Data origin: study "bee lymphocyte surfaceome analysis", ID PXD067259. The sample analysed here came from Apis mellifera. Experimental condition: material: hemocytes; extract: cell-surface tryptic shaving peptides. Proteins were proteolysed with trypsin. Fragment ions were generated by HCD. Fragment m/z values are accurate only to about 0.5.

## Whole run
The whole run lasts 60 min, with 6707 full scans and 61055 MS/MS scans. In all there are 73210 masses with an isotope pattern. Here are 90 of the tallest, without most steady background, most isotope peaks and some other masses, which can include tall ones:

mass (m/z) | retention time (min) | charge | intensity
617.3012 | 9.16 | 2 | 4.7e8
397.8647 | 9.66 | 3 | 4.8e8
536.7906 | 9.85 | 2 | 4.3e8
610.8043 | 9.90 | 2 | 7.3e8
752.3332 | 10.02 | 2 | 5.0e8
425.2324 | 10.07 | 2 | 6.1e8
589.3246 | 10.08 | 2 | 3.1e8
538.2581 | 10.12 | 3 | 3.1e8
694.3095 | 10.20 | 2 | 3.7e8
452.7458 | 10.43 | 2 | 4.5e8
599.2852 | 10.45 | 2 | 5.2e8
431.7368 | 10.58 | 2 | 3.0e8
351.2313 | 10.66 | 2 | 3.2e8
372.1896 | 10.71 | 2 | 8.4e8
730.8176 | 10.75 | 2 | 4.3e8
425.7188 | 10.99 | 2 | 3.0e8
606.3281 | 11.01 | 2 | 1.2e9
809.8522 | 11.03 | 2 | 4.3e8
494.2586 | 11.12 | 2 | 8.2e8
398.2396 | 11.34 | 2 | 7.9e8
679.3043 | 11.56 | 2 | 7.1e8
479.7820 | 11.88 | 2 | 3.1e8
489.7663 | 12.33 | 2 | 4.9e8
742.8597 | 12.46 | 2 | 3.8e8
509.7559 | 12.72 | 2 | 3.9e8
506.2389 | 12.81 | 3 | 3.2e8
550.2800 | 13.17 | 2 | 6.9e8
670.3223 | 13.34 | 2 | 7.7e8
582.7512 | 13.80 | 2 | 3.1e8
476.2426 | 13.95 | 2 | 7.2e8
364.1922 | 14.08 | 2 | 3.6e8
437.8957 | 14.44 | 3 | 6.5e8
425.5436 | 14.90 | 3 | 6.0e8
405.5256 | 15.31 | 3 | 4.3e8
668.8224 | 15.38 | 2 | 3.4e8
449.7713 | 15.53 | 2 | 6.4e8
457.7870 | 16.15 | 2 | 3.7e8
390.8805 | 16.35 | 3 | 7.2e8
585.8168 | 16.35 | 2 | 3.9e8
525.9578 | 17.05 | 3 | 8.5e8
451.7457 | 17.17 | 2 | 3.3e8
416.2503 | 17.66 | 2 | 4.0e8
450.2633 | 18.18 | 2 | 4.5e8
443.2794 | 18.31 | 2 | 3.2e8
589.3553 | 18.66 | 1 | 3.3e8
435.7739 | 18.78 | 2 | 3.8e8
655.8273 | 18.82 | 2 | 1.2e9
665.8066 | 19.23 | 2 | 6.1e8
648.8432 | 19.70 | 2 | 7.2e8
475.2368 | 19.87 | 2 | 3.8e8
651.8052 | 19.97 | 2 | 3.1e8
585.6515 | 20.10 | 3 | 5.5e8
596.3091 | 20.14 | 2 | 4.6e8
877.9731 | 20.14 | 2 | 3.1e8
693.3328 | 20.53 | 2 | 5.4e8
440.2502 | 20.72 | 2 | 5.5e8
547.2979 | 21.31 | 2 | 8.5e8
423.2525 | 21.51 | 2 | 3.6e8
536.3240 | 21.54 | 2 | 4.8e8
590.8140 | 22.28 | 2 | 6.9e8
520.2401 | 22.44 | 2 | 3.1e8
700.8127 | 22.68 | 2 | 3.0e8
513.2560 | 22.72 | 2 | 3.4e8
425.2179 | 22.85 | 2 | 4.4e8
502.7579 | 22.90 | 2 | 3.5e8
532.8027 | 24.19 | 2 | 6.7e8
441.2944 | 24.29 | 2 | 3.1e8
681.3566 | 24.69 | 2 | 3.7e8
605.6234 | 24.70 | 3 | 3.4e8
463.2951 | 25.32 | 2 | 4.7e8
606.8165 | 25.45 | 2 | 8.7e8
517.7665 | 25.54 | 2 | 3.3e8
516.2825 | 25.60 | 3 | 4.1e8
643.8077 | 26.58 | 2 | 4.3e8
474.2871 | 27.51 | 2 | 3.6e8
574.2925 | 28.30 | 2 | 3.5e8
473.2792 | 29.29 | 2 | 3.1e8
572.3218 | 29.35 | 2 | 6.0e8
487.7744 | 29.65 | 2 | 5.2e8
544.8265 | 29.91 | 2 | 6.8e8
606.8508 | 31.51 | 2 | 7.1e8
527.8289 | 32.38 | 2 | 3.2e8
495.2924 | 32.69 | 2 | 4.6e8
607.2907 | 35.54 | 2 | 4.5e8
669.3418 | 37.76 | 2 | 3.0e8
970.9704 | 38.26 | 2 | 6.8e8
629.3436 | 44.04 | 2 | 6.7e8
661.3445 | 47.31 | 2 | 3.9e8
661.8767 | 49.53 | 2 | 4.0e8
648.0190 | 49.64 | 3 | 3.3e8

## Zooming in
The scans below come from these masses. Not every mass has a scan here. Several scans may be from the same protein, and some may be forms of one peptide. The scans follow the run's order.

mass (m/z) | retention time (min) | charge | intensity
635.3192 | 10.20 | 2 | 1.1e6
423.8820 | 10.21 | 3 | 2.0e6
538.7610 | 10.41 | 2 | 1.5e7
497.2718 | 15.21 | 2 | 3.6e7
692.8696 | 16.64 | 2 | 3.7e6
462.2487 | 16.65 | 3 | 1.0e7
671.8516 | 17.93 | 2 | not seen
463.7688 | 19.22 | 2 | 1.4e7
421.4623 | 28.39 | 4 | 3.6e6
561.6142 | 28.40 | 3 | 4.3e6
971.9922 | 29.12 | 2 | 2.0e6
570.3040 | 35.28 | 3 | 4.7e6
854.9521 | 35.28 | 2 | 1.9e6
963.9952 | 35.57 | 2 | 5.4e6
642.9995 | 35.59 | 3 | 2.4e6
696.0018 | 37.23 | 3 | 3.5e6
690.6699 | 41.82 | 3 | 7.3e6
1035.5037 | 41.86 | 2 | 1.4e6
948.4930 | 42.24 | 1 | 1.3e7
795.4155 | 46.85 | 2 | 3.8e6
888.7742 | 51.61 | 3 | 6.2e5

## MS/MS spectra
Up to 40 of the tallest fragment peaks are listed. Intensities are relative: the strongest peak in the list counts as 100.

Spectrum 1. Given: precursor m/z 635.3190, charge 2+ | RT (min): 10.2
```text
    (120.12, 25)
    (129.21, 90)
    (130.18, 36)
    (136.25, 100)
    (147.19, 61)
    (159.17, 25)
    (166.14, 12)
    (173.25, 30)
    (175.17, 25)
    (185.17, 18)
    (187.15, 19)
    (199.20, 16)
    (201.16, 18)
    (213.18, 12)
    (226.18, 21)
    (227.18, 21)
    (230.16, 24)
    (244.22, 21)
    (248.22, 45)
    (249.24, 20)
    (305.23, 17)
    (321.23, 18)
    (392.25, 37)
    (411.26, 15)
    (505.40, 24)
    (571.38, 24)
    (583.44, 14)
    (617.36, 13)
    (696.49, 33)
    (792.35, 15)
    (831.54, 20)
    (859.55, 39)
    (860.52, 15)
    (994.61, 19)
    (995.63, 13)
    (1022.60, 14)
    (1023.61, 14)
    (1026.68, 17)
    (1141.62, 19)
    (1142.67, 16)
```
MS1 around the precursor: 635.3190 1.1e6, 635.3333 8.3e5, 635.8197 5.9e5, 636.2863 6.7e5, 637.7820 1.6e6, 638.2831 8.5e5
Best candidate: KDGSDYVISGTK
Assignment confidence: 99%
Close rivals: none
Protein: Short/branched chain specific acyl-CoA dehydrogenase, mitochondrial (409712, A0A7M7R3X8)
Fragment ions:
```text
    (120.12, 25) [unassigned]
    (129.21, 90) [y1-H2O]
    (130.18, 36) [unassigned]
    (136.25, 100) [Y immonium]
    (147.19, 61) [y1]
    (159.17, 25) [unassigned]
    (166.14, 12) [unassigned]
    (173.25, 30) [unassigned]
    (175.17, 25) [unassigned]
    (185.17, 18) [unassigned]
    (187.15, 19) [unassigned]
    (199.20, 16) [unassigned]
    (201.16, 18) [unassigned]
    (213.18, 12) [unassigned]
    (226.18, 21) [b2-H2O]
    (227.18, 21) [unassigned]
    (230.16, 24) [y2-H2O]
    (244.22, 21) [b2]
    (248.22, 45) [y2]
    (249.24, 20) [unassigned]
    (305.23, 17) [y3]
    (321.23, 18) [unassigned]
    (392.25, 37) [y4]
    (411.26, 15) [unassigned]
    (505.40, 24) [y5]
    (571.38, 24) [y11 2+]
    (583.44, 14) [unassigned]
    (617.36, 13) [unassigned]
    (696.49, 33) [unassigned]
    (792.35, 15) [unassigned]
    (831.54, 20) [unassigned]
    (859.55, 39) [unassigned]
    (860.52, 15) [unassigned]
    (994.61, 19) [unassigned]
    (995.63, 13) [unassigned]
    (1022.60, 14) [b10]
    (1023.61, 14) [unassigned]
    (1026.68, 17) [y10]
    (1141.62, 19) [y11]
    (1142.67, 16) [y11 M+1]
```

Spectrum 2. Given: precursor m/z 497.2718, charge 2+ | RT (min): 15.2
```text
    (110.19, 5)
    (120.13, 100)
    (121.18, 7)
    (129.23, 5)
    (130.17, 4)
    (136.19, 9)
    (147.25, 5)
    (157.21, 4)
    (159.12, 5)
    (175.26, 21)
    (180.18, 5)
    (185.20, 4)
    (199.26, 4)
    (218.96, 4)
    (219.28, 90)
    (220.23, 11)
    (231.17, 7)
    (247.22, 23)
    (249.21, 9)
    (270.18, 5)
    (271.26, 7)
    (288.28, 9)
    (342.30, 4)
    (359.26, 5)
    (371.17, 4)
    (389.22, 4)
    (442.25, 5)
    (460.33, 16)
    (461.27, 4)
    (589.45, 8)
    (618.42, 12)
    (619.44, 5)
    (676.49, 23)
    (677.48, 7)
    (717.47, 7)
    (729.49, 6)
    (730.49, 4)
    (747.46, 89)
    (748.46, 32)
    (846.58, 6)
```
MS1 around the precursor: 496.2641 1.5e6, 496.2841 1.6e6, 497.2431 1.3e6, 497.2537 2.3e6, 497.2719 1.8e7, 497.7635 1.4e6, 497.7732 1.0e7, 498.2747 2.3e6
Best candidate: FVASETALR
Assignment confidence: 99%
Close rivals: none
Protein: Short/branched chain specific acyl-CoA dehydrogenase, mitochondrial (409712, A0A7M7R3X8)
Fragment ions:
```text
    (110.19, 5) [unassigned]
    (120.13, 100) [unassigned]
    (121.18, 7) [unassigned]
    (129.23, 5) [unassigned]
    (130.17, 4) [unassigned]
    (136.19, 9) [unassigned]
    (147.25, 5) [unassigned]
    (157.21, 4) [y1-H2O]
    (159.12, 5) [unassigned]
    (175.26, 21) [y1]
    (180.18, 5) [unassigned]
    (185.20, 4) [unassigned]
    (199.26, 4) [unassigned]
    (218.96, 4) [unassigned]
    (219.28, 90) [a2]
    (220.23, 11) [unassigned]
    (231.17, 7) [unassigned]
    (247.22, 23) [b2]
    (249.21, 9) [unassigned]
    (270.18, 5) [y2-H2O]
    (271.26, 7) [y2-NH3]
    (288.28, 9) [y2]
    (342.30, 4) [y3-NH3]
    (359.26, 5) [y3]
    (371.17, 4) [unassigned]
    (389.22, 4) [unassigned]
    (442.25, 5) [unassigned]
    (460.33, 16) [y4]
    (461.27, 4) [y4 M+1]
    (589.45, 8) [y5]
    (618.42, 12) [unassigned]
    (619.44, 5) [unassigned]
    (676.49, 23) [y6]
    (677.48, 7) [y6 M+1]
    (717.47, 7) [unassigned]
    (729.49, 6) [y7-H2O]
    (730.49, 4) [unassigned]
    (747.46, 89) [y7]
    (748.46, 32) [y7 M+1]
    (846.58, 6) [y8]
```

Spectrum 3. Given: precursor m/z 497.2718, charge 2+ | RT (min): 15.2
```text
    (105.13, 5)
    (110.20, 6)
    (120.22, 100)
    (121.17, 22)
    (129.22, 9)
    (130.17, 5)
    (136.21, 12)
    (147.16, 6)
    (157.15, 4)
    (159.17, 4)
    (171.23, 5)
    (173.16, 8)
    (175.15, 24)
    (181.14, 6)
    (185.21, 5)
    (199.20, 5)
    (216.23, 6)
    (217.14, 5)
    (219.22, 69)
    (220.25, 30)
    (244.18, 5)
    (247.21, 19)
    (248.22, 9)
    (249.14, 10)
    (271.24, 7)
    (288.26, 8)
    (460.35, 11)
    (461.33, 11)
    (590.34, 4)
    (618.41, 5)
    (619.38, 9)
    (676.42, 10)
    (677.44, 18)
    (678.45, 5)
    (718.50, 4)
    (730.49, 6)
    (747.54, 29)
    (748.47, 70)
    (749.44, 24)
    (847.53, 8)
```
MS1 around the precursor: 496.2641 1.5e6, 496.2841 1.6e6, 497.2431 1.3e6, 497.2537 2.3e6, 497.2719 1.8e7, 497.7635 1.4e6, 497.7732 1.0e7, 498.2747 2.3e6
The same precursor as scan 2 and at about the same time. Shared peaks include that scan's b2, y1, y2, y4, y6 and y7.
Best candidate: FVASETALR
Assignment confidence: 99%
Close rivals: none
Protein: Short/branched chain specific acyl-CoA dehydrogenase, mitochondrial (409712, A0A7M7R3X8)
Fragment ions:
```text
    (105.13, 5) [unassigned]
    (110.20, 6) [unassigned]
    (120.22, 100) [unassigned]
    (121.17, 22) [unassigned]
    (129.22, 9) [unassigned]
    (130.17, 5) [unassigned]
    (136.21, 12) [unassigned]
    (147.16, 6) [unassigned]
    (157.15, 4) [y1-H2O]
    (159.17, 4) [unassigned]
    (171.23, 5) [unassigned]
    (173.16, 8) [unassigned]
    (175.15, 24) [y1]
    (181.14, 6) [unassigned]
    (185.21, 5) [unassigned]
    (199.20, 5) [unassigned]
    (216.23, 6) [unassigned]
    (217.14, 5) [unassigned]
    (219.22, 69) [a2]
    (220.25, 30) [unassigned]
    (244.18, 5) [unassigned]
    (247.21, 19) [b2]
    (248.22, 9) [unassigned]
    (249.14, 10) [unassigned]
    (271.24, 7) [y2-NH3]
    (288.26, 8) [y2]
    (460.35, 11) [y4]
    (461.33, 11) [unassigned]
    (590.34, 4) [unassigned]
    (618.41, 5) [unassigned]
    (619.38, 9) [unassigned]
    (676.42, 10) [y6]
    (677.44, 18) [unassigned]
    (678.45, 5) [unassigned]
    (718.50, 4) [unassigned]
    (730.49, 6) [y7-NH3]
    (747.54, 29) [y7]
    (748.47, 70) [unassigned]
    (749.44, 24) [unassigned]
    (847.53, 8) [unassigned]
```

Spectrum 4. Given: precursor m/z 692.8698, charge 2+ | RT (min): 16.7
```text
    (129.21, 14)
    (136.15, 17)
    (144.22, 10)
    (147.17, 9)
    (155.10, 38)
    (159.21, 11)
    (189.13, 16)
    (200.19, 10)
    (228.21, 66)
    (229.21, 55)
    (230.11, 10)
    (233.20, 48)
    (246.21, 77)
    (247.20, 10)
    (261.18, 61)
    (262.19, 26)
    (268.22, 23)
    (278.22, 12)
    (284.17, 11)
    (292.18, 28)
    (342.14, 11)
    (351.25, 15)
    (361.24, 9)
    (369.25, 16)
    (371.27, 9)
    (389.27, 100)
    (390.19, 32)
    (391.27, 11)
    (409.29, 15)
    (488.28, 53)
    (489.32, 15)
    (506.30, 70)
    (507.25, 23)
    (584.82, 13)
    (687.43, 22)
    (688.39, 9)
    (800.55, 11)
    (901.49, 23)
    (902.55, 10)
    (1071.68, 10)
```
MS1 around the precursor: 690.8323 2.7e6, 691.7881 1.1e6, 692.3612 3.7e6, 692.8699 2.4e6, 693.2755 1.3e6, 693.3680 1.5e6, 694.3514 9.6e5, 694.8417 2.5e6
Best candidate: DTPGLTIAKPEDK
Assignment confidence: 99%
Close rivals: none
Protein: Short/branched chain specific acyl-CoA dehydrogenase, mitochondrial (409712, A0A7M7R3X8)
Fragment ions:
```text
    (129.21, 14) [y1-H2O]
    (136.15, 17) [unassigned]
    (144.22, 10) [unassigned]
    (147.17, 9) [y1]
    (155.10, 38) [unassigned]
    (159.21, 11) [unassigned]
    (189.13, 16) [a2]
    (200.19, 10) [unassigned]
    (228.21, 66) [unassigned]
    (229.21, 55) [unassigned]
    (230.11, 10) [unassigned]
    (233.20, 48) [unassigned]
    (246.21, 77) [unassigned]
    (247.20, 10) [unassigned]
    (261.18, 61) [unassigned]
    (262.19, 26) [y2]
    (268.22, 23) [unassigned]
    (278.22, 12) [unassigned]
    (284.17, 11) [unassigned]
    (292.18, 28) [unassigned]
    (342.14, 11) [unassigned]
    (351.25, 15) [unassigned]
    (361.24, 9) [unassigned]
    (369.25, 16) [unassigned]
    (371.27, 9) [b4]
    (389.27, 100) [unassigned]
    (390.19, 32) [unassigned]
    (391.27, 11) [y3]
    (409.29, 15) [unassigned]
    (488.28, 53) [y4]
    (489.32, 15) [y4 M+1]
    (506.30, 70) [unassigned]
    (507.25, 23) [unassigned]
    (584.82, 13) [y11 2+]
    (687.43, 22) [y6]
    (688.39, 9) [y6 M+1]
    (800.55, 11) [y7]
    (901.49, 23) [y8]
    (902.55, 10) [y8 M+1]
    (1071.68, 10) [y10]
```

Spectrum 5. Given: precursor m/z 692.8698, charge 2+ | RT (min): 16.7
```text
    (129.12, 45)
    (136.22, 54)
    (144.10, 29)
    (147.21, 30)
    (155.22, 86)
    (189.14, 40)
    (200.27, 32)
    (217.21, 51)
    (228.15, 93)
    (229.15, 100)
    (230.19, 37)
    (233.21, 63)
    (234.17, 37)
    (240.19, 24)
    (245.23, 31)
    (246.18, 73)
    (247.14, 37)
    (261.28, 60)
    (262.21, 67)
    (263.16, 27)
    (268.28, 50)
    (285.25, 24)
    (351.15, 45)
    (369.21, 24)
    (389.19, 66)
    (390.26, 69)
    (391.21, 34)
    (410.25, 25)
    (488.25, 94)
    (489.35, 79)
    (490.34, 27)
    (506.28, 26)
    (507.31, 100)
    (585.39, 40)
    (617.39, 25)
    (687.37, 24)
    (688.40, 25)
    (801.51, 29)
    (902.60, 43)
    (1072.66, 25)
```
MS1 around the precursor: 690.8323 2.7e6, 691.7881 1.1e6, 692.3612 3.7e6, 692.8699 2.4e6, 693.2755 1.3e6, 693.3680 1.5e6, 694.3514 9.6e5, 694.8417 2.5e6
Same precursor as scan 4 and at about the same time. The peaks in common include scan 4's y1, y2, y4 and y6.
Best candidate: DTPGLTIAKPEDK
Assignment confidence: 99%
Close rivals: none
Protein: Short/branched chain specific acyl-CoA dehydrogenase, mitochondrial (409712, A0A7M7R3X8)
Fragment ions:
```text
    (129.12, 45) [y1-H2O]
    (136.22, 54) [unassigned]
    (144.10, 29) [unassigned]
    (147.21, 30) [y1]
    (155.22, 86) [unassigned]
    (189.14, 40) [a2]
    (200.27, 32) [unassigned]
    (217.21, 51) [b2]
    (228.15, 93) [unassigned]
    (229.15, 100) [unassigned]
    (230.19, 37) [unassigned]
    (233.21, 63) [unassigned]
    (234.17, 37) [unassigned]
    (240.19, 24) [unassigned]
    (245.23, 31) [unassigned]
    (246.18, 73) [unassigned]
    (247.14, 37) [unassigned]
    (261.28, 60) [unassigned]
    (262.21, 67) [y2]
    (263.16, 27) [unassigned]
    (268.28, 50) [unassigned]
    (285.25, 24) [unassigned]
    (351.15, 45) [unassigned]
    (369.21, 24) [unassigned]
    (389.19, 66) [unassigned]
    (390.26, 69) [unassigned]
    (391.21, 34) [unassigned]
    (410.25, 25) [unassigned]
    (488.25, 94) [y4]
    (489.35, 79) [unassigned]
    (490.34, 27) [unassigned]
    (506.28, 26) [unassigned]
    (507.31, 100) [unassigned]
    (585.39, 40) [b6]
    (617.39, 25) [unassigned]
    (687.37, 24) [y6]
    (688.40, 25) [unassigned]
    (801.51, 29) [unassigned]
    (902.60, 43) [unassigned]
    (1072.66, 25) [unassigned]
```

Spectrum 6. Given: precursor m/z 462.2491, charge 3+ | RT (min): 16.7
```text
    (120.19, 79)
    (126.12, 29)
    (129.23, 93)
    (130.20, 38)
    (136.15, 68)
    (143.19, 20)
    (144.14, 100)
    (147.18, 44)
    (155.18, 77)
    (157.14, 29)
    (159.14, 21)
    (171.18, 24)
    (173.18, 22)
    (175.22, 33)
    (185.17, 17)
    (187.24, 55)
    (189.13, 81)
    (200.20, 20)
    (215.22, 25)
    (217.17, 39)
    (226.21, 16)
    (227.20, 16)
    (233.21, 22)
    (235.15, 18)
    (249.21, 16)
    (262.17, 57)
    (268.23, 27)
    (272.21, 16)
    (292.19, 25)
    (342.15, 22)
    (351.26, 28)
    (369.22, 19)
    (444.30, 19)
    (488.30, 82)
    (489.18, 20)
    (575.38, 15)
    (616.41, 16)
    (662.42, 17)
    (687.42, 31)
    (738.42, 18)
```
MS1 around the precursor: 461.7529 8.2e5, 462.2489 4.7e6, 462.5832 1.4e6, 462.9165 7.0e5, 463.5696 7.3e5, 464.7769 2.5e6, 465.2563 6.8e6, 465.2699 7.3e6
The same neutral mass as scan 4, in a different charge state and at about the same time. Shared peaks include scan 4's y1, y2, y4 and y6.
Best candidate: DTPGLTIAKPEDK
Assignment confidence: 99%
Close rivals: none
Protein: Short/branched chain specific acyl-CoA dehydrogenase, mitochondrial (409712, A0A7M7R3X8)
Fragment ions:
```text
    (120.19, 79) [unassigned]
    (126.12, 29) [unassigned]
    (129.23, 93) [y1-H2O]
    (130.20, 38) [unassigned]
    (136.15, 68) [unassigned]
    (143.19, 20) [unassigned]
    (144.14, 100) [unassigned]
    (147.18, 44) [y1]
    (155.18, 77) [unassigned]
    (157.14, 29) [unassigned]
    (159.14, 21) [unassigned]
    (171.18, 24) [unassigned]
    (173.18, 22) [unassigned]
    (175.22, 33) [unassigned]
    (185.17, 17) [unassigned]
    (187.24, 55) [unassigned]
    (189.13, 81) [a2]
    (200.20, 20) [unassigned]
    (215.22, 25) [unassigned]
    (217.17, 39) [b2]
    (226.21, 16) [unassigned]
    (227.20, 16) [unassigned]
    (233.21, 22) [unassigned]
    (235.15, 18) [unassigned]
    (249.21, 16) [unassigned]
    (262.17, 57) [y2]
    (268.23, 27) [unassigned]
    (272.21, 16) [unassigned]
    (292.19, 25) [unassigned]
    (342.15, 22) [unassigned]
    (351.26, 28) [unassigned]
    (369.22, 19) [unassigned]
    (444.30, 19) [unassigned]
    (488.30, 82) [y4]
    (489.18, 20) [y4 M+1]
    (575.38, 15) [unassigned]
    (616.41, 16) [y5]
    (662.42, 17) [unassigned]
    (687.42, 31) [y6]
    (738.42, 18) [unassigned]
```

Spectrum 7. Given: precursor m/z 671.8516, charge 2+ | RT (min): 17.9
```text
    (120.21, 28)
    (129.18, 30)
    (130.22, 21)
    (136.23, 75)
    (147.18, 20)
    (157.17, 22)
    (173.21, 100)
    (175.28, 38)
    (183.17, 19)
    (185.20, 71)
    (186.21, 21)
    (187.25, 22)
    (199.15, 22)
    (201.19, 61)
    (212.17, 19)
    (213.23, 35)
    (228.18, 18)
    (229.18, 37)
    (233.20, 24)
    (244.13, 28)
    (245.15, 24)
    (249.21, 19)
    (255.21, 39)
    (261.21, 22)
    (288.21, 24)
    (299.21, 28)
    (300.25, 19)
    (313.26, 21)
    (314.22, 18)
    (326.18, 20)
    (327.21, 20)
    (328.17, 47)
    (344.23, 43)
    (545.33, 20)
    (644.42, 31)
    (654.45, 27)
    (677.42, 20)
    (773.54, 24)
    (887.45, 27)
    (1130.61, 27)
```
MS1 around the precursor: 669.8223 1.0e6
Best candidate: VLNNEEVQLER
Assignment confidence: 98%
Close rivals: none
Protein: Protein KIAA0100 isoform X1 (552502, A0A7M7LSN7)
Fragment ions:
```text
    (120.21, 28) [unassigned]
    (129.18, 30) [unassigned]
    (130.22, 21) [unassigned]
    (136.23, 75) [unassigned]
    (147.18, 20) [unassigned]
    (157.17, 22) [y1-H2O]
    (173.21, 100) [unassigned]
    (175.28, 38) [y1]
    (183.17, 19) [unassigned]
    (185.20, 71) [a2]
    (186.21, 21) [unassigned]
    (187.25, 22) [unassigned]
    (199.15, 22) [unassigned]
    (201.19, 61) [unassigned]
    (212.17, 19) [unassigned]
    (213.23, 35) [b2]
    (228.18, 18) [unassigned]
    (229.18, 37) [unassigned]
    (233.20, 24) [unassigned]
    (244.13, 28) [unassigned]
    (245.15, 24) [unassigned]
    (249.21, 19) [unassigned]
    (255.21, 39) [unassigned]
    (261.21, 22) [unassigned]
    (288.21, 24) [unassigned]
    (299.21, 28) [a3]
    (300.25, 19) [unassigned]
    (313.26, 21) [unassigned]
    (314.22, 18) [unassigned]
    (326.18, 20) [unassigned]
    (327.21, 20) [b3]
    (328.17, 47) [unassigned]
    (344.23, 43) [unassigned]
    (545.33, 20) [y4]
    (644.42, 31) [y5]
    (654.45, 27) [unassigned]
    (677.42, 20) [unassigned]
    (773.54, 24) [y6]
    (887.45, 27) [unassigned]
    (1130.61, 27) [y9]
```

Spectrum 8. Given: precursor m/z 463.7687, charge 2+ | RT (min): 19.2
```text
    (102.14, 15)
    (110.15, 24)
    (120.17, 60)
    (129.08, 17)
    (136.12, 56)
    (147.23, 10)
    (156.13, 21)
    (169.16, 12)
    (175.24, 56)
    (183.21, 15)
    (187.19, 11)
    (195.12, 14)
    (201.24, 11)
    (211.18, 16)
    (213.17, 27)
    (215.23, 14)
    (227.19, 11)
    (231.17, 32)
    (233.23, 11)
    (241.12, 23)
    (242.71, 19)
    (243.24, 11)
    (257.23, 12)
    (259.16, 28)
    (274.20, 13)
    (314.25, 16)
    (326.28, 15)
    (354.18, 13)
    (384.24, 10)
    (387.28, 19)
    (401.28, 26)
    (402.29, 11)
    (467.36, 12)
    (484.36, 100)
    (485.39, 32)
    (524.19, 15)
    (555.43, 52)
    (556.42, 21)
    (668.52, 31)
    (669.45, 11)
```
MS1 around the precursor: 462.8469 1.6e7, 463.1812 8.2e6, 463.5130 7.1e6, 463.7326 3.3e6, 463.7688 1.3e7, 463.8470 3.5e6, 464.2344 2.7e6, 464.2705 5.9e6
Best candidate: EEIAPLVR
Assignment confidence: 99%
Close rivals: none
Protein: Short/branched chain specific acyl-CoA dehydrogenase, mitochondrial (409712, A0A7M7R3X8)
Fragment ions:
```text
    (102.14, 15) [a1]
    (110.15, 24) [unassigned]
    (120.17, 60) [unassigned]
    (129.08, 17) [unassigned]
    (136.12, 56) [unassigned]
    (147.23, 10) [unassigned]
    (156.13, 21) [unassigned]
    (169.16, 12) [unassigned]
    (175.24, 56) [y1]
    (183.21, 15) [unassigned]
    (187.19, 11) [unassigned]
    (195.12, 14) [unassigned]
    (201.24, 11) [unassigned]
    (211.18, 16) [unassigned]
    (213.17, 27) [unassigned]
    (215.23, 14) [unassigned]
    (227.19, 11) [unassigned]
    (231.17, 32) [a2]
    (233.23, 11) [unassigned]
    (241.12, 23) [b2-H2O]
    (242.71, 19) [y4 2+]
    (243.24, 11) [unassigned]
    (257.23, 12) [y2-NH3]
    (259.16, 28) [b2]
    (274.20, 13) [y2]
    (314.25, 16) [unassigned]
    (326.28, 15) [unassigned]
    (354.18, 13) [b3-H2O]
    (384.24, 10) [unassigned]
    (387.28, 19) [y3]
    (401.28, 26) [unassigned]
    (402.29, 11) [unassigned]
    (467.36, 12) [y4-NH3]
    (484.36, 100) [y4]
    (485.39, 32) [y4 M+1]
    (524.19, 15) [unassigned]
    (555.43, 52) [y5]
    (556.42, 21) [y5 M+1]
    (668.52, 31) [y6]
    (669.45, 11) [y6 M+1]
```

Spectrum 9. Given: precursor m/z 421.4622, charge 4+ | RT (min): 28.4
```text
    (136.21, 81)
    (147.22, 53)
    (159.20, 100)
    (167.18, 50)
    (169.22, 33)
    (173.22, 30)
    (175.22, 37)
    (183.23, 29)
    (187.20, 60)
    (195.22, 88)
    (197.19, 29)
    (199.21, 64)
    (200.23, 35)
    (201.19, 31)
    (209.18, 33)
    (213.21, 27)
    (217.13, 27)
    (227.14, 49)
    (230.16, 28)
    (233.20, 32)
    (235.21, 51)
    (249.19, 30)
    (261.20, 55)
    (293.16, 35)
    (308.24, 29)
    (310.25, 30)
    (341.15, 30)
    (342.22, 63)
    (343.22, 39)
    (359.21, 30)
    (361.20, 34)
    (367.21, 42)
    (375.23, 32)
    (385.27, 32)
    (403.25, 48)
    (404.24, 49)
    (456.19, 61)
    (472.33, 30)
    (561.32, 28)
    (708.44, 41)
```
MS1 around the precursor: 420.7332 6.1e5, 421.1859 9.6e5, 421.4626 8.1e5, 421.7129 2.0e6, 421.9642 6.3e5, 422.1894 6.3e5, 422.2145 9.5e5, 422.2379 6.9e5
Best candidate: VPEDNILGHFGHGYK
Assignment confidence: 90%
Close rivals: none
Protein: Short/branched chain specific acyl-CoA dehydrogenase, mitochondrial (409712, A0A7M7R3X8)
Fragment ions:
```text
    (136.21, 81) [Y immonium]
    (147.22, 53) [y1]
    (159.20, 100) [unassigned]
    (167.18, 50) [unassigned]
    (169.22, 33) [a2]
    (173.22, 30) [unassigned]
    (175.22, 37) [unassigned]
    (183.23, 29) [unassigned]
    (187.20, 60) [unassigned]
    (195.22, 88) [unassigned]
    (197.19, 29) [b2]
    (199.21, 64) [unassigned]
    (200.23, 35) [unassigned]
    (201.19, 31) [unassigned]
    (209.18, 33) [unassigned]
    (213.21, 27) [unassigned]
    (217.13, 27) [unassigned]
    (227.14, 49) [unassigned]
    (230.16, 28) [unassigned]
    (233.20, 32) [unassigned]
    (235.21, 51) [unassigned]
    (249.19, 30) [unassigned]
    (261.20, 55) [unassigned]
    (293.16, 35) [unassigned]
    (308.24, 29) [b3-H2O]
    (310.25, 30) [y2]
    (341.15, 30) [unassigned]
    (342.22, 63) [unassigned]
    (343.22, 39) [unassigned]
    (359.21, 30) [unassigned]
    (361.20, 34) [unassigned]
    (367.21, 42) [y3]
    (375.23, 32) [unassigned]
    (385.27, 32) [unassigned]
    (403.25, 48) [unassigned]
    (404.24, 49) [unassigned]
    (456.19, 61) [unassigned]
    (472.33, 30) [unassigned]
    (561.32, 28) [y5]
    (708.44, 41) [y6]
```

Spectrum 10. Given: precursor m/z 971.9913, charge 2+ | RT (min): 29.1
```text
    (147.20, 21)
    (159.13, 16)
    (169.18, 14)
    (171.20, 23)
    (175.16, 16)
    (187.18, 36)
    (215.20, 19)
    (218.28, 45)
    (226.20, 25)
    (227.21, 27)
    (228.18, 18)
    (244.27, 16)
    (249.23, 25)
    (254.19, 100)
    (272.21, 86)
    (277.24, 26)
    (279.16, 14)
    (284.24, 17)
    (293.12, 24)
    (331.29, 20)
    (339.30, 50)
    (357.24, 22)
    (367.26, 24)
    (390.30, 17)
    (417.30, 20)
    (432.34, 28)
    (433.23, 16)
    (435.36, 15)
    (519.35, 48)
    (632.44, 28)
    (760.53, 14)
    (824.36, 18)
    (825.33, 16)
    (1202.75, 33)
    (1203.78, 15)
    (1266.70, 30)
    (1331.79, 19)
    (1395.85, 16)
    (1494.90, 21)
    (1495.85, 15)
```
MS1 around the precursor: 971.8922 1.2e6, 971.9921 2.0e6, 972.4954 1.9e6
Best candidate: IGTIYEGTSNM(ox)QLSTIAK
Assignment confidence: 98%
Close rivals: none
Protein: Short/branched chain specific acyl-CoA dehydrogenase, mitochondrial (409712, A0A7M7R3X8)
Fragment ions:
```text
    (147.20, 21) [y1]
    (159.13, 16) [unassigned]
    (169.18, 14) [unassigned]
    (171.20, 23) [b2]
    (175.16, 16) [unassigned]
    (187.18, 36) [unassigned]
    (215.20, 19) [unassigned]
    (218.28, 45) [y2]
    (226.20, 25) [unassigned]
    (227.21, 27) [unassigned]
    (228.18, 18) [unassigned]
    (244.27, 16) [a3]
    (249.23, 25) [unassigned]
    (254.19, 100) [b3-H2O]
    (272.21, 86) [b3]
    (277.24, 26) [unassigned]
    (279.16, 14) [unassigned]
    (284.24, 17) [unassigned]
    (293.12, 24) [unassigned]
    (331.29, 20) [y3]
    (339.30, 50) [unassigned]
    (357.24, 22) [a4]
    (367.26, 24) [b4-H2O]
    (390.30, 17) [unassigned]
    (417.30, 20) [unassigned]
    (432.34, 28) [y4]
    (433.23, 16) [unassigned]
    (435.36, 15) [unassigned]
    (519.35, 48) [y5]
    (632.44, 28) [y6]
    (760.53, 14) [y7]
    (824.36, 18) [unassigned]
    (825.33, 16) [unassigned]
    (1202.75, 33) [unassigned]
    (1203.78, 15) [unassigned]
    (1266.70, 30) [y12]
    (1331.79, 19) [unassigned]
    (1395.85, 16) [y13]
    (1494.90, 21) [unassigned]
    (1495.85, 15) [unassigned]
```

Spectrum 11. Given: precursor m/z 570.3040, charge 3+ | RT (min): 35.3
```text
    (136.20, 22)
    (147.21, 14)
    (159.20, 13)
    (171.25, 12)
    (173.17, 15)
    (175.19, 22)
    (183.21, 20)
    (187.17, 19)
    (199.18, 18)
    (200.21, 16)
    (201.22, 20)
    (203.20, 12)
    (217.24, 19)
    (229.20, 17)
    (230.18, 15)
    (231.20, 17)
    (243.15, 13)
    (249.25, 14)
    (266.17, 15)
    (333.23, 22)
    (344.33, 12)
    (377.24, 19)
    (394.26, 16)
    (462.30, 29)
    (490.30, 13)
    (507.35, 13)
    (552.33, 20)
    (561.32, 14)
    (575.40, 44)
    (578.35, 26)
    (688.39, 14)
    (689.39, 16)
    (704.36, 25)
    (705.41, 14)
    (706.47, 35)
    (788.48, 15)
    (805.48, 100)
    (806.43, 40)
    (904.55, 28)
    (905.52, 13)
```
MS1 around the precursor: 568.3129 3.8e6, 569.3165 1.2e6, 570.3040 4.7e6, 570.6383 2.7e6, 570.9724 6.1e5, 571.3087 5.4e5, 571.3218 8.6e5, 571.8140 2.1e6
Best candidate: QHQIAQVVTELESAR
Assignment confidence: 99%
Close rivals: none
Protein: Short/branched chain specific acyl-CoA dehydrogenase, mitochondrial (409712, A0A7M7R3X8)
Fragment ions:
```text
    (136.20, 22) [unassigned]
    (147.21, 14) [unassigned]
    (159.20, 13) [unassigned]
    (171.25, 12) [unassigned]
    (173.17, 15) [unassigned]
    (175.19, 22) [y1]
    (183.21, 20) [unassigned]
    (187.17, 19) [unassigned]
    (199.18, 18) [unassigned]
    (200.21, 16) [unassigned]
    (201.22, 20) [unassigned]
    (203.20, 12) [unassigned]
    (217.24, 19) [unassigned]
    (229.20, 17) [y2-NH3]
    (230.18, 15) [unassigned]
    (231.20, 17) [unassigned]
    (243.15, 13) [unassigned]
    (249.25, 14) [unassigned]
    (266.17, 15) [b2]
    (333.23, 22) [y3]
    (344.33, 12) [unassigned]
    (377.24, 19) [b3-NH3]
    (394.26, 16) [b3]
    (462.30, 29) [y4]
    (490.30, 13) [b4-NH3]
    (507.35, 13) [b4]
    (552.33, 20) [unassigned]
    (561.32, 14) [b5-NH3]
    (575.40, 44) [y5]
    (578.35, 26) [b5]
    (688.39, 14) [b6-H2O]
    (689.39, 16) [unassigned]
    (704.36, 25) [y6]
    (705.41, 14) [y6 M+1]
    (706.47, 35) [b6]
    (788.48, 15) [y7-NH3 or b7-NH3]
    (805.48, 100) [y7 or b7]
    (806.43, 40) [unassigned]
    (904.55, 28) [y8 or b8]
    (905.52, 13) [unassigned]
```

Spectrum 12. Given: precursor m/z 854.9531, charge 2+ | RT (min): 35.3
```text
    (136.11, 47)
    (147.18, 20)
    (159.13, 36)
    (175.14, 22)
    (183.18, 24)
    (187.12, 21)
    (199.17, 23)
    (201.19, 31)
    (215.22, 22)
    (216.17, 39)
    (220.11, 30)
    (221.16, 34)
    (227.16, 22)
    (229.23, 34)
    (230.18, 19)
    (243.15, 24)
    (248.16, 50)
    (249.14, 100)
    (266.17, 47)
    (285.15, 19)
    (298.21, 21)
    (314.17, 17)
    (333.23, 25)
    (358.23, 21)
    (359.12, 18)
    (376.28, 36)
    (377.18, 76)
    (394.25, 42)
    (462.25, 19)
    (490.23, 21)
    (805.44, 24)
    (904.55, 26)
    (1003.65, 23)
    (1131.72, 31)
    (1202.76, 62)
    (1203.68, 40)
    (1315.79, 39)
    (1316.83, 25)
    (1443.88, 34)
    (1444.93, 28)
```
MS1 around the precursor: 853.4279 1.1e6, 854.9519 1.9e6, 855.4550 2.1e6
The same neutral mass as scan 11, at another charge and at about the same time. Recurring here: scan 11's b2, b3, y1, y3 and y4.
Best candidate: QHQIAQVVTELESAR
Assignment confidence: 99%
Close rivals: none
Protein: Short/branched chain specific acyl-CoA dehydrogenase, mitochondrial (409712, A0A7M7R3X8)
Fragment ions:
```text
    (136.11, 47) [unassigned]
    (147.18, 20) [unassigned]
    (159.13, 36) [unassigned]
    (175.14, 22) [y1]
    (183.18, 24) [unassigned]
    (187.12, 21) [unassigned]
    (199.17, 23) [unassigned]
    (201.19, 31) [unassigned]
    (215.22, 22) [unassigned]
    (216.17, 39) [unassigned]
    (220.11, 30) [unassigned]
    (221.16, 34) [unassigned]
    (227.16, 22) [unassigned]
    (229.23, 34) [y2-NH3]
    (230.18, 19) [unassigned]
    (243.15, 24) [unassigned]
    (248.16, 50) [b2-H2O]
    (249.14, 100) [b2-NH3]
    (266.17, 47) [b2]
    (285.15, 19) [unassigned]
    (298.21, 21) [unassigned]
    (314.17, 17) [unassigned]
    (333.23, 25) [y3]
    (358.23, 21) [unassigned]
    (359.12, 18) [unassigned]
    (376.28, 36) [b3-H2O]
    (377.18, 76) [b3-NH3]
    (394.25, 42) [b3]
    (462.25, 19) [y4]
    (490.23, 21) [b4-NH3]
    (805.44, 24) [y7 or b7]
    (904.55, 26) [y8 or b8]
    (1003.65, 23) [y9]
    (1131.72, 31) [y10]
    (1202.76, 62) [y11]
    (1203.68, 40) [y11 M+1]
    (1315.79, 39) [y12]
    (1316.83, 25) [y12 M+1]
    (1443.88, 34) [y13]
    (1444.93, 28) [y13 M+1]
```

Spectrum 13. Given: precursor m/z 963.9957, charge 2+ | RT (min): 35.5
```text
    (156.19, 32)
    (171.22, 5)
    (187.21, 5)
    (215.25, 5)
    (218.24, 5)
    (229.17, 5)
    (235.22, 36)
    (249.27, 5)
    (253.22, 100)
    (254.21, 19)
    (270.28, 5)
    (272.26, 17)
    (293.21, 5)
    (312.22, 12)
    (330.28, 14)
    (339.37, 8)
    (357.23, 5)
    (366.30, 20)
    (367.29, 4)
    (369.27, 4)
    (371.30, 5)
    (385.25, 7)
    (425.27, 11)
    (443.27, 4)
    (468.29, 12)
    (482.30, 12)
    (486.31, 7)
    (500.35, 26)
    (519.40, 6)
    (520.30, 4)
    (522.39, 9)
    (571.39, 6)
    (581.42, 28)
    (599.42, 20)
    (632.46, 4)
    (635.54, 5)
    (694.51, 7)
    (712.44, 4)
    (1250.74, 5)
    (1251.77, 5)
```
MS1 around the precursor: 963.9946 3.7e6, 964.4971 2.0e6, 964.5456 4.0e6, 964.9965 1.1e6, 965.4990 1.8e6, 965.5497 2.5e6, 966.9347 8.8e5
Against scan 10, the neutral mass is about 15.99 Da lighter. Shared peaks include that scan's b2, b3, y2, y5 and y6. Shifted by that mass: scan 10's y12 to 1250.74.
Best candidate: IGTIYEGTSNMQLSTIAK
Assignment confidence: 90%
Close rivals: none
Protein: Short/branched chain specific acyl-CoA dehydrogenase, mitochondrial (409712, A0A7M7R3X8)
Fragment ions:
```text
    (156.19, 32) [unassigned]
    (171.22, 5) [b2]
    (187.21, 5) [unassigned]
    (215.25, 5) [unassigned]
    (218.24, 5) [y2]
    (229.17, 5) [unassigned]
    (235.22, 36) [unassigned]
    (249.27, 5) [unassigned]
    (253.22, 100) [unassigned]
    (254.21, 19) [unassigned]
    (270.28, 5) [unassigned]
    (272.26, 17) [b3]
    (293.21, 5) [unassigned]
    (312.22, 12) [unassigned]
    (330.28, 14) [unassigned]
    (339.37, 8) [unassigned]
    (357.23, 5) [a4]
    (366.30, 20) [unassigned]
    (367.29, 4) [unassigned]
    (369.27, 4) [unassigned]
    (371.30, 5) [unassigned]
    (385.25, 7) [b4]
    (425.27, 11) [unassigned]
    (443.27, 4) [unassigned]
    (468.29, 12) [unassigned]
    (482.30, 12) [unassigned]
    (486.31, 7) [unassigned]
    (500.35, 26) [unassigned]
    (519.40, 6) [y5]
    (520.30, 4) [unassigned]
    (522.39, 9) [unassigned]
    (571.39, 6) [unassigned]
    (581.42, 28) [unassigned]
    (599.42, 20) [unassigned]
    (632.46, 4) [y6]
    (635.54, 5) [unassigned]
    (694.51, 7) [unassigned]
    (712.44, 4) [unassigned]
    (1250.74, 5) [y12]
    (1251.77, 5) [y12 M+1]
```

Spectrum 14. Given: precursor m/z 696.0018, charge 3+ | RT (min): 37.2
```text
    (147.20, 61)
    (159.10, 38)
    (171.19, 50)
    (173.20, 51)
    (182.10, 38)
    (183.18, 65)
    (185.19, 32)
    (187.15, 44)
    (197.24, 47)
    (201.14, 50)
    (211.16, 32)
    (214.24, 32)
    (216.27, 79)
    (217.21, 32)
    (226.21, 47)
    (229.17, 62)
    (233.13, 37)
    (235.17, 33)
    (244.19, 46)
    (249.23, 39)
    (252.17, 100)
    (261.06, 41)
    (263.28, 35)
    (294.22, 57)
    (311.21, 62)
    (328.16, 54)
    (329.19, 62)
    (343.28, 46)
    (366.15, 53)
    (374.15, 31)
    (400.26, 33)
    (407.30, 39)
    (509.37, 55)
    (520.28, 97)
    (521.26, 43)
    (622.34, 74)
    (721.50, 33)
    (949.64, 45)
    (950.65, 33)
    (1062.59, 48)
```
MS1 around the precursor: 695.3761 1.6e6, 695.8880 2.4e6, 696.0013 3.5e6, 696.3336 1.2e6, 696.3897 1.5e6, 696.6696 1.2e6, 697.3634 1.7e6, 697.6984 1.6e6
Best candidate: NHNPGPLSQFTDEEILM(ox)K
Assignment confidence: 80%
Close rivals: none
Protein: Short/branched chain specific acyl-CoA dehydrogenase, mitochondrial (409712, A0A7M7R3X8), if the peptide is right
Fragment ions:
```text
    (147.20, 61) [y1]
    (159.10, 38) [unassigned]
    (171.19, 50) [unassigned]
    (173.20, 51) [unassigned]
    (182.10, 38) [unassigned]
    (183.18, 65) [unassigned]
    (185.19, 32) [unassigned]
    (187.15, 44) [unassigned]
    (197.24, 47) [unassigned]
    (201.14, 50) [unassigned]
    (211.16, 32) [unassigned]
    (214.24, 32) [unassigned]
    (216.27, 79) [unassigned]
    (217.21, 32) [unassigned]
    (226.21, 47) [unassigned]
    (229.17, 62) [unassigned]
    (233.13, 37) [unassigned]
    (235.17, 33) [unassigned]
    (244.19, 46) [unassigned]
    (249.23, 39) [unassigned]
    (252.17, 100) [b2]
    (261.06, 41) [unassigned]
    (263.28, 35) [unassigned]
    (294.22, 57) [y2]
    (311.21, 62) [unassigned]
    (328.16, 54) [unassigned]
    (329.19, 62) [unassigned]
    (343.28, 46) [unassigned]
    (366.15, 53) [b3]
    (374.15, 31) [unassigned]
    (400.26, 33) [unassigned]
    (407.30, 39) [y3]
    (509.37, 55) [unassigned]
    (520.28, 97) [b5 or y4]
    (521.26, 43) [unassigned]
    (622.34, 74) [unassigned]
    (721.50, 33) [unassigned]
    (949.64, 45) [unassigned]
    (950.65, 33) [unassigned]
    (1062.59, 48) [unassigned]
```

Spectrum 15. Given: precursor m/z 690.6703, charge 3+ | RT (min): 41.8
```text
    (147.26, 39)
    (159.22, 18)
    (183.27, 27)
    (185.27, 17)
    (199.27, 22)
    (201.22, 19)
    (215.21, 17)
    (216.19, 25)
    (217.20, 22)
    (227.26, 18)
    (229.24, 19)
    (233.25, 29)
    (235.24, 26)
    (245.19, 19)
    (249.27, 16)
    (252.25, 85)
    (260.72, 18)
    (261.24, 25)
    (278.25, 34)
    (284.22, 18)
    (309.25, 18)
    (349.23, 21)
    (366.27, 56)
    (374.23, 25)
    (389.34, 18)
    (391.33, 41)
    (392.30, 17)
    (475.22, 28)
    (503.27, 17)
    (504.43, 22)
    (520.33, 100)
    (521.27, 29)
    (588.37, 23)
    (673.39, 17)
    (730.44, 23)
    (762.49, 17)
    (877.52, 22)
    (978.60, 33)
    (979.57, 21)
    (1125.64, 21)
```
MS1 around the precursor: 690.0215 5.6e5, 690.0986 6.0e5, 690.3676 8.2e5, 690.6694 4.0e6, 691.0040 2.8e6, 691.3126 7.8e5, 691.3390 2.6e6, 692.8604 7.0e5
Best candidate: NHNPGPLSQFTDEEILMK
Assignment confidence: 99%
Close rivals: none
Protein: Short/branched chain specific acyl-CoA dehydrogenase, mitochondrial (409712, A0A7M7R3X8)
Fragment ions:
```text
    (147.26, 39) [y1]
    (159.22, 18) [unassigned]
    (183.27, 27) [unassigned]
    (185.27, 17) [unassigned]
    (199.27, 22) [unassigned]
    (201.22, 19) [unassigned]
    (215.21, 17) [unassigned]
    (216.19, 25) [unassigned]
    (217.20, 22) [unassigned]
    (227.26, 18) [unassigned]
    (229.24, 19) [unassigned]
    (233.25, 29) [unassigned]
    (235.24, 26) [b2-NH3]
    (245.19, 19) [unassigned]
    (249.27, 16) [unassigned]
    (252.25, 85) [b2]
    (260.72, 18) [b5 2+]
    (261.24, 25) [unassigned]
    (278.25, 34) [y2]
    (284.22, 18) [unassigned]
    (309.25, 18) [b6 2+]
    (349.23, 21) [b3-NH3]
    (366.27, 56) [b3]
    (374.23, 25) [y3-NH3]
    (389.34, 18) [unassigned]
    (391.33, 41) [y3]
    (392.30, 17) [unassigned]
    (475.22, 28) [unassigned]
    (503.27, 17) [b5-NH3]
    (504.43, 22) [y4]
    (520.33, 100) [b5]
    (521.27, 29) [b5 M+1]
    (588.37, 23) [b11-H2O 2+]
    (673.39, 17) [unassigned]
    (730.44, 23) [b7]
    (762.49, 17) [y6]
    (877.52, 22) [y7]
    (978.60, 33) [y8]
    (979.57, 21) [y8 M+1]
    (1125.64, 21) [y9]
```

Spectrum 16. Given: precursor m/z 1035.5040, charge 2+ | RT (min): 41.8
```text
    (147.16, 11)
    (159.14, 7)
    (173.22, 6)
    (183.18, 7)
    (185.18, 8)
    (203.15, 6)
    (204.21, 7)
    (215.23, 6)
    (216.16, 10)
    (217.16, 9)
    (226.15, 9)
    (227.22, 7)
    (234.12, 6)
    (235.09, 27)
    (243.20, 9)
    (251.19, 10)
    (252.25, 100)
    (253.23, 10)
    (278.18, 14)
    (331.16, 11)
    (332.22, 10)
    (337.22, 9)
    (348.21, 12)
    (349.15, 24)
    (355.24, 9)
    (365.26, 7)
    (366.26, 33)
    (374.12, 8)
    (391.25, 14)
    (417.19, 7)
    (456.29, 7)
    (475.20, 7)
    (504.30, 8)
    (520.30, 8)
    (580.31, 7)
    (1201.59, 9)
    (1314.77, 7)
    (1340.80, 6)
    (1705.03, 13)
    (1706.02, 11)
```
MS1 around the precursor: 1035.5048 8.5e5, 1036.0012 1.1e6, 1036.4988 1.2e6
The same neutral mass as scan 15, at another charge and at about the same time. The peaks in common include that scan's b2, b3, b5, y1, y2, y3 and y4.
Best candidate: NHNPGPLSQFTDEEILMK
Assignment confidence: 90%
Close rivals: none
Protein: Short/branched chain specific acyl-CoA dehydrogenase, mitochondrial (409712, A0A7M7R3X8)
Fragment ions:
```text
    (147.16, 11) [y1]
    (159.14, 7) [unassigned]
    (173.22, 6) [unassigned]
    (183.18, 7) [unassigned]
    (185.18, 8) [unassigned]
    (203.15, 6) [unassigned]
    (204.21, 7) [unassigned]
    (215.23, 6) [unassigned]
    (216.16, 10) [unassigned]
    (217.16, 9) [unassigned]
    (226.15, 9) [unassigned]
    (227.22, 7) [unassigned]
    (234.12, 6) [b2-H2O]
    (235.09, 27) [b2-NH3]
    (243.20, 9) [unassigned]
    (251.19, 10) [unassigned]
    (252.25, 100) [b2]
    (253.23, 10) [unassigned]
    (278.18, 14) [y2]
    (331.16, 11) [unassigned]
    (332.22, 10) [unassigned]
    (337.22, 9) [unassigned]
    (348.21, 12) [b3-H2O]
    (349.15, 24) [b3-NH3]
    (355.24, 9) [unassigned]
    (365.26, 7) [unassigned]
    (366.26, 33) [b3]
    (374.12, 8) [y3-NH3]
    (391.25, 14) [y3]
    (417.19, 7) [unassigned]
    (456.29, 7) [unassigned]
    (475.20, 7) [unassigned]
    (504.30, 8) [y4]
    (520.30, 8) [b5]
    (580.31, 7) [unassigned]
    (1201.59, 9) [unassigned]
    (1314.77, 7) [unassigned]
    (1340.80, 6) [y11]
    (1705.03, 13) [y15]
    (1706.02, 11) [y15 M+1]
```

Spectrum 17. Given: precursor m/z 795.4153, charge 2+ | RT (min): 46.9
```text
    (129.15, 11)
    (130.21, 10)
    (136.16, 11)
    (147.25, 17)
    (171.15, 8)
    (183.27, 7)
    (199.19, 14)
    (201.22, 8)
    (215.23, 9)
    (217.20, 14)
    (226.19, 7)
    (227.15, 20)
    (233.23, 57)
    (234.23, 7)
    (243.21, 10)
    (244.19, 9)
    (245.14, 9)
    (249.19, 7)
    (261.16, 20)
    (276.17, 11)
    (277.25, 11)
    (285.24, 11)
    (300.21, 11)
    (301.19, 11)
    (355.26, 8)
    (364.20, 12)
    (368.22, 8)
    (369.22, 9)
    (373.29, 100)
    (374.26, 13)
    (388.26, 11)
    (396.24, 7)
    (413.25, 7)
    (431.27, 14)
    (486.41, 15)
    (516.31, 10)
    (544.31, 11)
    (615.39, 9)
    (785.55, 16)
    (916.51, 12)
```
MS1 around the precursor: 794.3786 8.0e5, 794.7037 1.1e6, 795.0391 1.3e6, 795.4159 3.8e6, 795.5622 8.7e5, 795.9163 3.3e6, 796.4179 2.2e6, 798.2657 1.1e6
Best candidate: LFENGLMGIEIPEK
Assignment confidence: 99%
Close rivals: none
Protein: Short/branched chain specific acyl-CoA dehydrogenase, mitochondrial (409712, A0A7M7R3X8)
Fragment ions:
```text
    (129.15, 11) [y1-H2O]
    (130.21, 10) [unassigned]
    (136.16, 11) [unassigned]
    (147.25, 17) [y1]
    (171.15, 8) [unassigned]
    (183.27, 7) [unassigned]
    (199.19, 14) [unassigned]
    (201.22, 8) [unassigned]
    (215.23, 9) [unassigned]
    (217.20, 14) [unassigned]
    (226.19, 7) [unassigned]
    (227.15, 20) [unassigned]
    (233.23, 57) [a2]
    (234.23, 7) [unassigned]
    (243.21, 10) [b2-H2O]
    (244.19, 9) [unassigned]
    (245.14, 9) [unassigned]
    (249.19, 7) [unassigned]
    (261.16, 20) [b2]
    (276.17, 11) [y2]
    (277.25, 11) [unassigned]
    (285.24, 11) [unassigned]
    (300.21, 11) [unassigned]
    (301.19, 11) [unassigned]
    (355.26, 8) [y3-H2O]
    (364.20, 12) [unassigned]
    (368.22, 8) [unassigned]
    (369.22, 9) [unassigned]
    (373.29, 100) [y3]
    (374.26, 13) [y3 M+1]
    (388.26, 11) [unassigned]
    (396.24, 7) [unassigned]
    (413.25, 7) [unassigned]
    (431.27, 14) [unassigned]
    (486.41, 15) [y4]
    (516.31, 10) [unassigned]
    (544.31, 11) [b5-NH3]
    (615.39, 9) [y5]
    (785.55, 16) [y7]
    (916.51, 12) [y8]
```

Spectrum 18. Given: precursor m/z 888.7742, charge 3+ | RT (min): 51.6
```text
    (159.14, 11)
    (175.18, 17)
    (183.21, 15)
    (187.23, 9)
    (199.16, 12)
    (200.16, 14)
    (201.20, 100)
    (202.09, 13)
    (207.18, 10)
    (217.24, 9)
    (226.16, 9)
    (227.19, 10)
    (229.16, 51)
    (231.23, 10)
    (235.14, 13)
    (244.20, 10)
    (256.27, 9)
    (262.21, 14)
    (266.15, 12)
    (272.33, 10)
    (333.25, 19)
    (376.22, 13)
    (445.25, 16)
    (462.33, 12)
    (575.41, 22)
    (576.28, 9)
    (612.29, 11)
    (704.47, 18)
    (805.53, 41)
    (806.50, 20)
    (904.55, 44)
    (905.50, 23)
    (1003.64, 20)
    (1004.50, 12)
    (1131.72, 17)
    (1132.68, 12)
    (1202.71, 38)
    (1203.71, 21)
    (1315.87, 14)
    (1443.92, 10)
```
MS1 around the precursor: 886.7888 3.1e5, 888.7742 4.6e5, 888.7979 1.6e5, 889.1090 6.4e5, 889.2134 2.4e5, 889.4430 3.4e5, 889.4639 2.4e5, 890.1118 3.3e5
Compared with scan 12, this peptide measures about 955.41 Da heavier. Recurring here: that scan's y1, y3, y4, y9, y10, y11, y12 and y13.
Best candidate: DIFSFQSMQHQIAQVVTELESAR
Assignment confidence: 99%
Close rivals: none
Protein: Short/branched chain specific acyl-CoA dehydrogenase, mitochondrial (409712, A0A7M7R3X8)
Fragment ions:
```text
    (159.14, 11) [unassigned]
    (175.18, 17) [y1]
    (183.21, 15) [unassigned]
    (187.23, 9) [unassigned]
    (199.16, 12) [unassigned]
    (200.16, 14) [unassigned]
    (201.20, 100) [a2]
    (202.09, 13) [unassigned]
    (207.18, 10) [unassigned]
    (217.24, 9) [unassigned]
    (226.16, 9) [unassigned]
    (227.19, 10) [unassigned]
    (229.16, 51) [b2]
    (231.23, 10) [unassigned]
    (235.14, 13) [unassigned]
    (244.20, 10) [unassigned]
    (256.27, 9) [unassigned]
    (262.21, 14) [unassigned]
    (266.15, 12) [unassigned]
    (272.33, 10) [unassigned]
    (333.25, 19) [y3]
    (376.22, 13) [b3]
    (445.25, 16) [b4-H2O or y4-NH3]
    (462.33, 12) [y4]
    (575.41, 22) [y5]
    (576.28, 9) [y5 M+1]
    (612.29, 11) [unassigned]
    (704.47, 18) [y6]
    (805.53, 41) [y7]
    (806.50, 20) [y7 M+1]
    (904.55, 44) [y8]
    (905.50, 23) [y8 M+1]
    (1003.64, 20) [y9]
    (1004.50, 12) [y9 M+1]
    (1131.72, 17) [y10]
    (1132.68, 12) [y10 M+1]
    (1202.71, 38) [y11]
    (1203.71, 21) [y11 M+1]
    (1315.87, 14) [y12]
    (1443.92, 10) [y13]
```

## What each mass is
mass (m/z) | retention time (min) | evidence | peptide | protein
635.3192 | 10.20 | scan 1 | KDGSDYVISGTK | Short/branched chain specific acyl-CoA dehydrogenase, mitochondrial (A0A7M7R3X8)
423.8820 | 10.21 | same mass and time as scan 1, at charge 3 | KDGSDYVISGTK | Short/branched chain specific acyl-CoA dehydrogenase, mitochondrial (A0A7M7R3X8)
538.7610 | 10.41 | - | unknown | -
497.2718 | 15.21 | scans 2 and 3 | FVASETALR | Short/branched chain specific acyl-CoA dehydrogenase, mitochondrial (A0A7M7R3X8)
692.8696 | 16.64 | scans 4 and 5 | DTPGLTIAKPEDK | Short/branched chain specific acyl-CoA dehydrogenase, mitochondrial (A0A7M7R3X8)
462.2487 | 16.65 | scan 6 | DTPGLTIAKPEDK | Short/branched chain specific acyl-CoA dehydrogenase, mitochondrial (A0A7M7R3X8)
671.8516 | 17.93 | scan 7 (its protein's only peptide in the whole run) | VLNNEEVQLER | Protein KIAA0100 isoform X1 (A0A7M7LSN7) (rests on one peptide)
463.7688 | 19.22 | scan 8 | EEIAPLVR | Short/branched chain specific acyl-CoA dehydrogenase, mitochondrial (A0A7M7R3X8)
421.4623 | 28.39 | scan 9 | VPEDNILGHFGHGYK | Short/branched chain specific acyl-CoA dehydrogenase, mitochondrial (A0A7M7R3X8)
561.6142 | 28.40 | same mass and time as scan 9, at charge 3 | VPEDNILGHFGHGYK | Short/branched chain specific acyl-CoA dehydrogenase, mitochondrial (A0A7M7R3X8)
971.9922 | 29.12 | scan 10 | IGTIYEGTSNM(ox)QLSTIAK | Short/branched chain specific acyl-CoA dehydrogenase, mitochondrial (A0A7M7R3X8)
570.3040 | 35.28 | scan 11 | QHQIAQVVTELESAR | Short/branched chain specific acyl-CoA dehydrogenase, mitochondrial (A0A7M7R3X8)
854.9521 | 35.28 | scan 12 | QHQIAQVVTELESAR | Short/branched chain specific acyl-CoA dehydrogenase, mitochondrial (A0A7M7R3X8)
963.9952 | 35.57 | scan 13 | IGTIYEGTSNMQLSTIAK | Short/branched chain specific acyl-CoA dehydrogenase, mitochondrial (A0A7M7R3X8)
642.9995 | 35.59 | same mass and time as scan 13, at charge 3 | IGTIYEGTSNMQLSTIAK | Short/branched chain specific acyl-CoA dehydrogenase, mitochondrial (A0A7M7R3X8)
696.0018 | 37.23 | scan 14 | NHNPGPLSQFTDEEILM(ox)K (uncertain) | Short/branched chain specific acyl-CoA dehydrogenase, mitochondrial (A0A7M7R3X8), if the peptide is right
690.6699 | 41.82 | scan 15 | NHNPGPLSQFTDEEILMK | Short/branched chain specific acyl-CoA dehydrogenase, mitochondrial (A0A7M7R3X8)
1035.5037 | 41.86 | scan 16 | NHNPGPLSQFTDEEILMK | Short/branched chain specific acyl-CoA dehydrogenase, mitochondrial (A0A7M7R3X8)
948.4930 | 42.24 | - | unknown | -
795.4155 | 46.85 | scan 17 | LFENGLMGIEIPEK | Short/branched chain specific acyl-CoA dehydrogenase, mitochondrial (A0A7M7R3X8)
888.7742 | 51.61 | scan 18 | DIFSFQSMQHQIAQVVTELESAR | Short/branched chain specific acyl-CoA dehydrogenase, mitochondrial (A0A7M7R3X8)

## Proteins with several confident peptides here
- Scans 1, 2, 3, 4, 5, 6, 8, 9, 10, 11, 12, 13, 15, 16, 17 and 18: 10 peptides of Short/branched chain specific acyl-CoA dehydrogenase, mitochondrial (409712, A0A7M7R3X8). These scans cover residues 29-46, 55-62, 78-91, 175-186, 221-233, 251-265, 306-328, 353-361 and 390-407 of its 414 residues. Scan 14 may belong here too.